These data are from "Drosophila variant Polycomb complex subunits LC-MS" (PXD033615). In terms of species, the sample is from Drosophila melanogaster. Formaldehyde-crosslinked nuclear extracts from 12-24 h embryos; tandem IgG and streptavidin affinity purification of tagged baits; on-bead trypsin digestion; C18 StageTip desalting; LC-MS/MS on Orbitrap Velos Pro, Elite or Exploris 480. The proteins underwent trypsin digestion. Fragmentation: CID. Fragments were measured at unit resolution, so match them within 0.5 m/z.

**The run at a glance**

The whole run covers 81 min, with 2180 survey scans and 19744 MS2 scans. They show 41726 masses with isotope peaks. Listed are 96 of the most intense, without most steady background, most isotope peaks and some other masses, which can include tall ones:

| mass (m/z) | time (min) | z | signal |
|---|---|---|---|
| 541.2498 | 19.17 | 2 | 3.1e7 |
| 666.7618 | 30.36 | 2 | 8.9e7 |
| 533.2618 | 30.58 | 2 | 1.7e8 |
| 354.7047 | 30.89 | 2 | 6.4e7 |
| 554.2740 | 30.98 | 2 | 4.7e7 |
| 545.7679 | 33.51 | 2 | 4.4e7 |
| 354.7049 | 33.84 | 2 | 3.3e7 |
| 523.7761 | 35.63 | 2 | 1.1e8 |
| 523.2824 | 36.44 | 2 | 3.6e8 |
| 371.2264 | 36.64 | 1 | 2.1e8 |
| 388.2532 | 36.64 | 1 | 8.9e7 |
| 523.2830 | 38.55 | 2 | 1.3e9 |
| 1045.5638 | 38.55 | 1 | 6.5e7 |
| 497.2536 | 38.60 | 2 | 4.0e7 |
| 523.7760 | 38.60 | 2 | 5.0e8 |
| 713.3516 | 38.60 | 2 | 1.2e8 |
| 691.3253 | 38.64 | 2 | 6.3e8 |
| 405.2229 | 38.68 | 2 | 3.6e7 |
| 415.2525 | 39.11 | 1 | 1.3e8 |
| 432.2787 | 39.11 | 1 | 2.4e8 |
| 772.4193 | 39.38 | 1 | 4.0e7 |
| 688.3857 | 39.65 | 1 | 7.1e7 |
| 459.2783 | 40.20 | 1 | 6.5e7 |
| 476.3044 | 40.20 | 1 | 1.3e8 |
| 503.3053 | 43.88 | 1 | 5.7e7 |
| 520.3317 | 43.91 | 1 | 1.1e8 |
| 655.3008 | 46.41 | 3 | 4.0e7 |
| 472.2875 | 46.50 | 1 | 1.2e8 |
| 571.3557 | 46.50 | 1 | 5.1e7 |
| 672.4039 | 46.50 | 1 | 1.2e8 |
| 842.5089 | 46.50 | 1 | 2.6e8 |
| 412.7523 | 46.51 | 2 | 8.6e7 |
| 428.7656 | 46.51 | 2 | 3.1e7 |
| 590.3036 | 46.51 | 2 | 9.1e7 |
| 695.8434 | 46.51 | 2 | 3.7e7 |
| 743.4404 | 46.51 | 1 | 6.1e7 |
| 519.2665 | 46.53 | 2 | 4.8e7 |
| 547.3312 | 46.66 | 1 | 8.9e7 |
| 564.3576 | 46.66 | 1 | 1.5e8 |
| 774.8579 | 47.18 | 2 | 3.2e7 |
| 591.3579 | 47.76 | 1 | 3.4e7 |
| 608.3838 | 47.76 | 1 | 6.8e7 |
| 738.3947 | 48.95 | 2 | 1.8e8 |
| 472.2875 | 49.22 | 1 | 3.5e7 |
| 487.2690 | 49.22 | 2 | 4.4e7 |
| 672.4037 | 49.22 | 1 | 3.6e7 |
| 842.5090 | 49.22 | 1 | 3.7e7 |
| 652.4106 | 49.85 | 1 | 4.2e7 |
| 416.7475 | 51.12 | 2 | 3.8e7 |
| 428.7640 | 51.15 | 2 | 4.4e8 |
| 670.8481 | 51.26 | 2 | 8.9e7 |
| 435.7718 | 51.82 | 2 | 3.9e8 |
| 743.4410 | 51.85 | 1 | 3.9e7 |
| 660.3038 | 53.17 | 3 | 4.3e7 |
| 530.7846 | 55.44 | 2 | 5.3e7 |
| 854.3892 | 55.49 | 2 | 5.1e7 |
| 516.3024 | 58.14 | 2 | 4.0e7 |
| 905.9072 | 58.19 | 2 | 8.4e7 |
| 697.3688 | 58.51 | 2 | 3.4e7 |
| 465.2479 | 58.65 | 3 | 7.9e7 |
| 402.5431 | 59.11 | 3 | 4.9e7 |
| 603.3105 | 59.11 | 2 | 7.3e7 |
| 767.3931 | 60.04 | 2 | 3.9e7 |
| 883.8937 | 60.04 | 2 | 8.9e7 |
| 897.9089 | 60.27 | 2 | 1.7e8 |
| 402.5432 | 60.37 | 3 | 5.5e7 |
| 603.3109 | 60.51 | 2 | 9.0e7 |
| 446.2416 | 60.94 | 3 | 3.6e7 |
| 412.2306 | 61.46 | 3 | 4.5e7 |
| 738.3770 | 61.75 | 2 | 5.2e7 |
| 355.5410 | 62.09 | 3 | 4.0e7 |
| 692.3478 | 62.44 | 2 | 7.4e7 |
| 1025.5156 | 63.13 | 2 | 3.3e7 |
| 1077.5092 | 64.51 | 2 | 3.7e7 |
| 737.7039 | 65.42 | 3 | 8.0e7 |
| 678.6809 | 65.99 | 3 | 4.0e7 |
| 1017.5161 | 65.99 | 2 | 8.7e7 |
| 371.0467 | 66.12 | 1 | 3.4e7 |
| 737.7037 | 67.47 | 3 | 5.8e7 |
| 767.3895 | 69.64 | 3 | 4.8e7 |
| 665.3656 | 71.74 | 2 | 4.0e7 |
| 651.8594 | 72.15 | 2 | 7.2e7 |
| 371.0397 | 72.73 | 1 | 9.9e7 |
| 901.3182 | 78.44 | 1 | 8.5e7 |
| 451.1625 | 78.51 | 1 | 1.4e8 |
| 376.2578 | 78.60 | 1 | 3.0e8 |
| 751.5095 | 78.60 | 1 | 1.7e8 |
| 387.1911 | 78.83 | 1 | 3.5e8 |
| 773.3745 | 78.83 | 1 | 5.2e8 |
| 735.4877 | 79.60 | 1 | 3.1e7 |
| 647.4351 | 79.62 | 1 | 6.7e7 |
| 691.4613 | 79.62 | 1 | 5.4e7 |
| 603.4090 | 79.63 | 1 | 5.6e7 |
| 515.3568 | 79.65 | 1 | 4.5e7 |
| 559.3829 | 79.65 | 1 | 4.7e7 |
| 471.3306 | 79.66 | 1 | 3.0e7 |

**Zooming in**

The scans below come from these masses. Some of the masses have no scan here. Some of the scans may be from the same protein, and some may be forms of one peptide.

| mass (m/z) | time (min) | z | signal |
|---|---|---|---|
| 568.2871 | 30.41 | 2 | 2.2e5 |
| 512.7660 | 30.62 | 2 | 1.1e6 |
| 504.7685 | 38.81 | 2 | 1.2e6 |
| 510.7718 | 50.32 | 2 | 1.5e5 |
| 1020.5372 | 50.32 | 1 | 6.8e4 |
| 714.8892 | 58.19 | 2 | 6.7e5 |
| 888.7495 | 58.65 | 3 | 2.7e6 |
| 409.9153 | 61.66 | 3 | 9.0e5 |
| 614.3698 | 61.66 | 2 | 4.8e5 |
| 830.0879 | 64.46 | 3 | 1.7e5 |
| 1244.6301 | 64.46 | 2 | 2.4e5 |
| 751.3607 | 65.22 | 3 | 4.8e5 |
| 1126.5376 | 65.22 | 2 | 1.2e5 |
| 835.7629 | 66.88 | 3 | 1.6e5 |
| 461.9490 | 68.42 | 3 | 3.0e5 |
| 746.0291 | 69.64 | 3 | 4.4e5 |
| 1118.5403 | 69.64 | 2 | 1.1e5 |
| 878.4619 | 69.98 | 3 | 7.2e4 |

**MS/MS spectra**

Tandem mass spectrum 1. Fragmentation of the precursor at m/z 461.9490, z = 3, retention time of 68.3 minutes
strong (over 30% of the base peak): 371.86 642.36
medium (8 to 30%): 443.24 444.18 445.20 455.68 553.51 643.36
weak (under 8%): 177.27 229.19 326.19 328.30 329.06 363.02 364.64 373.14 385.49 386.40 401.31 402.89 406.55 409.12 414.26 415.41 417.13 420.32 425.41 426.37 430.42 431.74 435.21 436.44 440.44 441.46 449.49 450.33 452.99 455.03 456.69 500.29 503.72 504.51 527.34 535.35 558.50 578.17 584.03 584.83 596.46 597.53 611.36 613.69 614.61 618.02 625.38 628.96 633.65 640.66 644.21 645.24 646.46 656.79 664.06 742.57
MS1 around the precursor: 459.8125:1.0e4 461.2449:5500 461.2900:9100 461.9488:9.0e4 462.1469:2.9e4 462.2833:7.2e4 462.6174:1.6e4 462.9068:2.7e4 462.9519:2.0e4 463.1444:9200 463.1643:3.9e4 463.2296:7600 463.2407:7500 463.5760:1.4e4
Labelled peaks: 430.42 (y4); 558.50 (y5); 742.57 (y7); 371.86 (y7 2+); 414.26 (b4); 527.34 (b5); 642.36 (b6); 643.36 (b6 isotope)
Assignment: RVTGLDPSKIVAK, high, 99%

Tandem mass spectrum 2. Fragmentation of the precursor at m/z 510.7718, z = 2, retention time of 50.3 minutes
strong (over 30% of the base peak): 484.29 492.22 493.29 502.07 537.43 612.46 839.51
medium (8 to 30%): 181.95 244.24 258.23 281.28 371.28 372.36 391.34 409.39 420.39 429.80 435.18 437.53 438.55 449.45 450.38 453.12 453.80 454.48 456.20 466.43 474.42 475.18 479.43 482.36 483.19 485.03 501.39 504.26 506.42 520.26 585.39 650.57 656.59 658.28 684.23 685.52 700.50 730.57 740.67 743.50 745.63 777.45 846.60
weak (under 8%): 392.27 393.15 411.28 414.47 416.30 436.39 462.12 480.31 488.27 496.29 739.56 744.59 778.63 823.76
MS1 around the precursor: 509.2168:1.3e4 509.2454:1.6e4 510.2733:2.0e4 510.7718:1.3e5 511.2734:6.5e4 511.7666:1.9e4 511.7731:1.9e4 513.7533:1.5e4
Labelled peaks: 281.28 (y2); 409.39 (y3); 537.43 (y4); 650.57 (y5); 258.23 (b3); 371.28 (b4); 484.29 (b5); 612.46 (b6); 740.67 (b7); 839.51 (b8); 391.34 (y3-H2O); 466.43 (b5-H2O); 502.07 (p-H2O 2+)
Assignment: GAELLQQVY, high, 99%

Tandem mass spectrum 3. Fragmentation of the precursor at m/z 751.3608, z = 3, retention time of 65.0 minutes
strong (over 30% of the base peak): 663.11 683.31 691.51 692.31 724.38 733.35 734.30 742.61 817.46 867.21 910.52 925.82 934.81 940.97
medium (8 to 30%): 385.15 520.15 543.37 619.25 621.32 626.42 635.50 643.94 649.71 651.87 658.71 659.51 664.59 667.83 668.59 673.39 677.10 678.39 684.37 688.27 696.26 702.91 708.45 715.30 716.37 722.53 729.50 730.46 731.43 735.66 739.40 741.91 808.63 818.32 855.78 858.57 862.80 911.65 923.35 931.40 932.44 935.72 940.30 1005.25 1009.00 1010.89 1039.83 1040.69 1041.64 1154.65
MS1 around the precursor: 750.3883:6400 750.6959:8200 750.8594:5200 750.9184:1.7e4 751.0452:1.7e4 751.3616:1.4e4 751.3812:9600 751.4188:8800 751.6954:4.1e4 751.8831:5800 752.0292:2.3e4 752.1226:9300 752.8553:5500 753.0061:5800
Labelled peaks: 385.15 (y3); 543.37 (y5); 910.52 (y8); 667.83 (y12 2+); 724.38 (y13 2+); 817.46 (y15 2+); 867.21 (y16 2+); 940.97 (y17 2+); 1005.25 (y18 2+); 1040.69 (y19 2+); 520.15 (b5); 619.25 (b6); 934.81 (b18 2+); 1039.83 (b20 2+); 663.11 (b13-H2O 2+); 911.65 (y8 isotope)
Assignment: GDAEFVDAIHTSVYGM(ox)GTPIR, high, 99%

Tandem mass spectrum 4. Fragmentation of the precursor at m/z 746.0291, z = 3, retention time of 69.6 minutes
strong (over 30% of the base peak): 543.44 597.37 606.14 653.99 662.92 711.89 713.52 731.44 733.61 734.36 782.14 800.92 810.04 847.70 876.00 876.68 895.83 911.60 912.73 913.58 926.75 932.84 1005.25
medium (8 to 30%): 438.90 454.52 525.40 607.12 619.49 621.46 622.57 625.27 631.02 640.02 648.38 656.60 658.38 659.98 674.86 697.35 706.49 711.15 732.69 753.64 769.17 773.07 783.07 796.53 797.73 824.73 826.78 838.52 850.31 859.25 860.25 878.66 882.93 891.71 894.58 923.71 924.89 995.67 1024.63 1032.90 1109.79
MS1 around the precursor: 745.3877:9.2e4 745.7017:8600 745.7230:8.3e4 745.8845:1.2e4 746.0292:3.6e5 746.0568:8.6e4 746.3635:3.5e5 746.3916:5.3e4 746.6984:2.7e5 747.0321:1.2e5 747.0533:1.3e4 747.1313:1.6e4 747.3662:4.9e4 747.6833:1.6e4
Relative to scan 3, this peptide measures about 16.00 Da lighter. The peaks in common include scan 3's b6 and y5. Shifted by that mass, divided by the ion's charge: scan 3's b18 2+ to 926.75, y8 to 894.58, y12 2+ to 659.98, y16 2+ to 859.25, y17 2+ to 932.84.
Labelled peaks: 543.44 (y5); 731.44 (y7); 894.58 (y8); 659.98 (y12 2+); 859.25 (y16 2+); 932.84 (y17 2+); 1032.90 (y19 2+); 619.49 (b6); 734.36 (b7); 622.57 (b12 2+); 753.64 (b14 2+); 782.14 (b15 2+); 847.70 (b16 2+); 876.00 (b17 2+); 926.75 (b18 2+); 525.40 (y5-H2O); 773.07 (b15-H2O 2+)
Assignment: GDAEFVDAIHTSVYGMGTPIR, high, 99%

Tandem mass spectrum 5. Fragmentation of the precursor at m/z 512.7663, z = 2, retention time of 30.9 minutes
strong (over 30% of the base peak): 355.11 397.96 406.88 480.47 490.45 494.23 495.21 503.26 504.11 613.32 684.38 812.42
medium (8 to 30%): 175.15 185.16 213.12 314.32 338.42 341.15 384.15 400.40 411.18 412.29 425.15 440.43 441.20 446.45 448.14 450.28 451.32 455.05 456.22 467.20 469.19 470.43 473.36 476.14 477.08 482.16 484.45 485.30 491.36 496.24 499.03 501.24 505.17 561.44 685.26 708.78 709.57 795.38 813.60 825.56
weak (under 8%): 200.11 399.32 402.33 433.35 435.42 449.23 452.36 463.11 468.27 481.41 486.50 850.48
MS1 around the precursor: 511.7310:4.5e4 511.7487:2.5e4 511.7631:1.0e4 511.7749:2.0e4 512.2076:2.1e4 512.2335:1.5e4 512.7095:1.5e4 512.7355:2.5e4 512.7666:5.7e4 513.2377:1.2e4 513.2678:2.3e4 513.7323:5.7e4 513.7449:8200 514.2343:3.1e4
Labelled peaks: 175.15 (y1); 450.28 (y3); 613.32 (y4); 684.38 (y5); 812.42 (y6); 406.88 (y6 2+); 456.22 (y7 2+); 213.12 (b2); 341.15 (b3); 412.29 (b4); 850.48 (b7); 433.35 (y3-NH3); 795.38 (y6-NH3); 185.16 (a2); 685.26 (y5 isotope); 813.60 (y6 isotope)
Assignment: LVQAYM(ox)QR, high, 99%

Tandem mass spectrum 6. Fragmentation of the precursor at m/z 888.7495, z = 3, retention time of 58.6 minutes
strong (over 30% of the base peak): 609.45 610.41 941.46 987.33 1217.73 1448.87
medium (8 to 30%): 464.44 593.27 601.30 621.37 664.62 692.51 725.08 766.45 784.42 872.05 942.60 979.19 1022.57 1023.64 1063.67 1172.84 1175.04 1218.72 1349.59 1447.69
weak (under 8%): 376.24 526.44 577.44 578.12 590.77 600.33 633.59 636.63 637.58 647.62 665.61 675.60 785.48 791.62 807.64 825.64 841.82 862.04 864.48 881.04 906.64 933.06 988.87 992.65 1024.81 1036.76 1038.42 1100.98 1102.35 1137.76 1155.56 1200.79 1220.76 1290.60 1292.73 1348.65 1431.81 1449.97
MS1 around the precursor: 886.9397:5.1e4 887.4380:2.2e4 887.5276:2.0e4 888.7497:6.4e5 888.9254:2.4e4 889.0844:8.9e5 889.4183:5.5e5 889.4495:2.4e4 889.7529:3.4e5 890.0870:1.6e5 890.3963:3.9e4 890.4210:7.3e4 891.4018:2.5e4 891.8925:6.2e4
Labelled peaks: 464.44 (y4); 593.27 (y5); 692.51 (y6); 791.62 (y7); 992.65 (y9); 1063.67 (y10); 1217.73 (y12); 609.45 (y12 2+); 941.46 (y20 2+); 1022.57 (y21 2+); 621.37 (b6); 784.42 (b7); 1220.76 (b12); 1348.65 (b14); 1447.69 (b15); 987.33 (b21 2+); 1036.76 (b22 2+); 376.24 (y3-NH3); 766.45 (b7-H2O); 637.58 (b13-H2O 2+); 785.48 (b7 isotope); 1218.72 (y12 isotope)
Assignment: SGDVDFYPNGPAAGVPGASNVVEAAM(ox)R, fairly high, 90%

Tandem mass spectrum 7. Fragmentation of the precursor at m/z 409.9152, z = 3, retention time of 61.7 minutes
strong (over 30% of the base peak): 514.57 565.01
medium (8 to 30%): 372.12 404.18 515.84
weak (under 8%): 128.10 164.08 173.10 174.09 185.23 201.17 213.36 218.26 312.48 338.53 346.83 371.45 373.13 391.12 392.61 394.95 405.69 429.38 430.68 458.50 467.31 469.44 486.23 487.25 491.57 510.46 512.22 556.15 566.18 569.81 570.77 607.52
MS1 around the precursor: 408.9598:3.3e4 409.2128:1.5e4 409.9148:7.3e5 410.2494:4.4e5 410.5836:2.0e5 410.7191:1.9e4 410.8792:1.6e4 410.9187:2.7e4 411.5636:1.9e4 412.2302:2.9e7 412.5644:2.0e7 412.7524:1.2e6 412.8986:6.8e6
Labelled peaks: 372.12 (y7 2+); 429.38 (y8 2+); 514.57 (y10 2+); 565.01 (y11 2+); 371.45 (b4); 404.18 (p-H2O 3+)
Assignment: VTGLDPSKIVAK, high, 98%

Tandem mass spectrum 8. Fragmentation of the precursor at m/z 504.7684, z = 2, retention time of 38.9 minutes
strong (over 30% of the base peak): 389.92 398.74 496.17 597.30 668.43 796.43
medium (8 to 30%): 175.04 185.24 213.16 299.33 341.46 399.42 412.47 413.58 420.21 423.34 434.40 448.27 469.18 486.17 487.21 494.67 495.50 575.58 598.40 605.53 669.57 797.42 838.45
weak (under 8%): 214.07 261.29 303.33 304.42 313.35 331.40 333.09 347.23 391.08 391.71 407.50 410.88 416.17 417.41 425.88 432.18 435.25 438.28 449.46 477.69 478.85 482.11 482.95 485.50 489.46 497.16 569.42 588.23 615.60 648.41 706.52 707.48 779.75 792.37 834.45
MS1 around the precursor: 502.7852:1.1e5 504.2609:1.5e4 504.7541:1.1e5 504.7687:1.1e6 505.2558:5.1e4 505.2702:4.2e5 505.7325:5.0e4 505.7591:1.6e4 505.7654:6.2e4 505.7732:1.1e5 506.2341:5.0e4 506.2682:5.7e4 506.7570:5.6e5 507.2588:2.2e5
Relative to scan 5, this peptide measures about 16.00 Da lighter. Recurring here: scan 5's b2, b3, b4 and y1. Shifted by that mass: scan 5's b7 to 834.45, y3 to 434.40, y4 to 597.30, y5 to 668.43, y6 to 796.43.
Labelled peaks: 175.04 (y1); 303.33 (y2); 434.40 (y3); 597.30 (y4); 299.33 (y4 2+); 668.43 (y5); 796.43 (y6); 398.74 (y6 2+); 448.27 (y7 2+); 213.16 (b2); 341.46 (b3); 412.47 (b4); 575.58 (b5); 706.52 (b6); 834.45 (b7); 185.24 (a2); 313.35 (a3); 496.17 (p-H2O 2+); 435.25 (y3 isotope); 598.40 (y4 isotope); 669.57 (y5 isotope); 797.42 (y6 isotope)
Assignment: LVQAYMQR, high, 99%

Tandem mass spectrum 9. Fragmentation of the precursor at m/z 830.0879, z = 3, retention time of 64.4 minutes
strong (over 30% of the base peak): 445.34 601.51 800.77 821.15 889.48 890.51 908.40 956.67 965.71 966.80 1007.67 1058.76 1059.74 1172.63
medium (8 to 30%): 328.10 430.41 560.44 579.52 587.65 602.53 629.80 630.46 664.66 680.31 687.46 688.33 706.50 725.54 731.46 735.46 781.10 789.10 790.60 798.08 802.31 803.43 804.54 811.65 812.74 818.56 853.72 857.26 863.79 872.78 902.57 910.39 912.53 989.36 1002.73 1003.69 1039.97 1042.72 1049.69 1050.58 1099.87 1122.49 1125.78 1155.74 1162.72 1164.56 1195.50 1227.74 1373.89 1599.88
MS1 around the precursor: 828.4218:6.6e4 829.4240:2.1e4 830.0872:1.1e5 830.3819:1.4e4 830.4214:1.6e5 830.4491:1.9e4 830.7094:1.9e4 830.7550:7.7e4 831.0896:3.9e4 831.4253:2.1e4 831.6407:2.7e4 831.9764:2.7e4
Labelled peaks: 664.66 (y6); 889.48 (y8); 445.34 (y8 2+); 1002.73 (y9); 630.46 (y12 2+); 908.40 (y17 2+); 965.71 (y18 2+); 1058.76 (y20 2+); 430.41 (b4); 902.57 (b8); 1599.88 (b15); 800.77 (b15 2+); 1122.49 (b21 2+); 1042.72 (y10-NH3); 956.67 (y18-H2O 2+); 1049.69 (y20-H2O 2+); 706.50 (b13-H2O 2+); 1162.72 (b22-H2O 2+)
Assignment: (pyro)-QNFGEDEVTIIVTGLPQTSETVK, high, 99%

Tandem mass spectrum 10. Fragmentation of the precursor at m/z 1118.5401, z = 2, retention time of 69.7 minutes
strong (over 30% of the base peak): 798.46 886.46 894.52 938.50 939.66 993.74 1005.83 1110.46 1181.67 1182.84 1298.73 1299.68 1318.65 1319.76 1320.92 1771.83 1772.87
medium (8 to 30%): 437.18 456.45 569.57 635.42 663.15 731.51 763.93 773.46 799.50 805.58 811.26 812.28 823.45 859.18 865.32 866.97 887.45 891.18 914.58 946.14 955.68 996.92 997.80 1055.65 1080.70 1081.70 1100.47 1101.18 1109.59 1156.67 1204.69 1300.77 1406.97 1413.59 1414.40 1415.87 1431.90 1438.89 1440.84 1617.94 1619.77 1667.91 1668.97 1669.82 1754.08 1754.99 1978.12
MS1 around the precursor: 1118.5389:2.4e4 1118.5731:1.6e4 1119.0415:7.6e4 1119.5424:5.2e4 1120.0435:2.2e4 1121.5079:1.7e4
Same neutral mass as scan 4, in a different charge state and at about the same time. Shared peaks include that scan's y7, y8 and y16 2+.
Labelled peaks: 731.51 (y7); 894.52 (y8); 993.74 (y9); 1080.70 (y10); 1181.67 (y11); 1318.65 (y12); 1431.90 (y13); 1617.94 (y15); 859.18 (y16 2+); 805.58 (b8); 1055.65 (b10); 1156.67 (b11); 1109.59 (p-H2O 2+); 1110.46 (p-NH3 2+); 1081.70 (y10 isotope)
Assignment: GDAEFVDAIHTSVYGMGTPIR, high, 99%

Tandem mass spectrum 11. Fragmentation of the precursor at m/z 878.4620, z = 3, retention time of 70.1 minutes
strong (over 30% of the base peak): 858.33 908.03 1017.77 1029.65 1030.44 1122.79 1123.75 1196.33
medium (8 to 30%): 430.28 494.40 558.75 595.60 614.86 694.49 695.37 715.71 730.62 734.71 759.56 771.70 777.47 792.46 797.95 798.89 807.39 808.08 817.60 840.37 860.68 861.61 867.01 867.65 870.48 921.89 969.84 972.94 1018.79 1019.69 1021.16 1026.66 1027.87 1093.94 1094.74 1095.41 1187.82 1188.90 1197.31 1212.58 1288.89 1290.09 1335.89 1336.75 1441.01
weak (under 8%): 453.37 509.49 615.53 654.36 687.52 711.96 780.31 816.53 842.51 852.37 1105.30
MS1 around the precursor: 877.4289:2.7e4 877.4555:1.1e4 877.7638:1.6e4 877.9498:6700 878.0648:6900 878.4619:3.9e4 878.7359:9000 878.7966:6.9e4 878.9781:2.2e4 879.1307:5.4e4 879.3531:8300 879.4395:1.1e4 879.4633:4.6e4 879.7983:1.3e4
Labelled peaks: 792.46 (y7); 1017.77 (y9); 509.49 (y9 2+); 1187.82 (y11); 1288.89 (y12); 694.49 (y13 2+); 858.33 (y16 2+); 908.03 (y17 2+); 1029.65 (y19 2+); 1122.79 (y21 2+); 1196.33 (y22 2+); 921.89 (b17 2+); 1018.79 (y9 isotope); 1188.90 (y11 isotope)
Assignment: QNFGEDEVTIIVTGLPQTSETVKK, high, 99%

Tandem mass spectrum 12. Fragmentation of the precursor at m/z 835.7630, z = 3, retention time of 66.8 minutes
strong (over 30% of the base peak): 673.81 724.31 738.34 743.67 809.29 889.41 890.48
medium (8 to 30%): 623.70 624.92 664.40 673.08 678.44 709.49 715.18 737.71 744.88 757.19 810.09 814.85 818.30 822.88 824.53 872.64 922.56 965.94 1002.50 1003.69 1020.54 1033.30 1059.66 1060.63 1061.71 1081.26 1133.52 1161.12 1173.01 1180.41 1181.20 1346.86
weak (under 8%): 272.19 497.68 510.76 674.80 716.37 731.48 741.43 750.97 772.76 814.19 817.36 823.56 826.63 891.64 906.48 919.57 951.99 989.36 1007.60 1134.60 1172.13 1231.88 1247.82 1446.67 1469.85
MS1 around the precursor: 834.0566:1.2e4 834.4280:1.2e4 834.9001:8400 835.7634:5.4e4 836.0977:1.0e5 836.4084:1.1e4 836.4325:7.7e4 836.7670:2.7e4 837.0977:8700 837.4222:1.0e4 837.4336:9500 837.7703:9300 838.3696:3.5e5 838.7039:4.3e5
Relative to scan 9, this peptide measures about 17.03 Da heavier. The peaks in common include scan 9's y6, y8, y9 and y18 2+. Moved by the same mass, divided by the ion's charge: scan 9's b8 to 919.57, b15 2+ to 809.29.
Labelled peaks: 664.40 (y6); 889.41 (y8); 1002.50 (y9); 1059.66 (y10); 743.67 (y14 2+); 965.94 (y18 2+); 919.57 (b8); 1020.54 (b9); 1133.52 (b10); 623.70 (b11 2+); 673.81 (b12 2+); 1446.67 (b13); 724.31 (b13 2+); 809.29 (b15 2+); 1180.41 (b22 2+ or y22-H2O 2+); 890.48 (y8 isotope); 1060.63 (y10 isotope); 1134.60 (b10 isotope)
Assignment: QNFGEDEVTIIVTGLPQTSETVK, fairly high, 90%

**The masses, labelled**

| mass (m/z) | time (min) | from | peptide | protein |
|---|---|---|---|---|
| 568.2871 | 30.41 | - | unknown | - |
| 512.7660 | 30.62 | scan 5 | LVQAYM(ox)QR | Yp1 |
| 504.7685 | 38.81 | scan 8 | LVQAYMQR | Yp1 |
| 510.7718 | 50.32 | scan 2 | GAELLQQVY | Yp1 |
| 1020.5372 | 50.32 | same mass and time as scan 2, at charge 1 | GAELLQQVY | Yp1 |
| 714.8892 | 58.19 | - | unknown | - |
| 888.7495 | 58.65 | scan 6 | SGDVDFYPNGPAAGVPGASNVVEAAM(ox)R | Yp1 |
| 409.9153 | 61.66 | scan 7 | VTGLDPSKIVAK | Yp1 |
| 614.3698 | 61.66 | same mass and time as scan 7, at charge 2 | VTGLDPSKIVAK | Yp1 |
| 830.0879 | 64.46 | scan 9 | (pyro)-QNFGEDEVTIIVTGLPQTSETVK | Yp1 |
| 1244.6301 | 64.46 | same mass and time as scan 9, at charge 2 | (pyro)-QNFGEDEVTIIVTGLPQTSETVK | Yp1 |
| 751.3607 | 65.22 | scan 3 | GDAEFVDAIHTSVYGM(ox)GTPIR | Yp1 |
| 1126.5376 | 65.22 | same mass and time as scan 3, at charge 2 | GDAEFVDAIHTSVYGM(ox)GTPIR | Yp1 |
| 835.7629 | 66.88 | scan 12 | QNFGEDEVTIIVTGLPQTSETVK | Yp1 |
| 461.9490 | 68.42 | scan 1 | RVTGLDPSKIVAK | Yp1 |
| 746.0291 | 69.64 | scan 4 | GDAEFVDAIHTSVYGMGTPIR | Yp1 |
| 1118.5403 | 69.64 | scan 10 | GDAEFVDAIHTSVYGMGTPIR | Yp1 |
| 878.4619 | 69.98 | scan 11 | QNFGEDEVTIIVTGLPQTSETVKK | Yp1 |

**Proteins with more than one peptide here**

- Scans 1, 2, 3, 4, 5, 6, 7, 8, 9, 10, 11 and 12: 8 peptides of Vitellogenin-1 (Yp1, P02843). These scans cover residues 66-74, 119-142, 147-154, 278-290 and 301-348 of its 439 residues.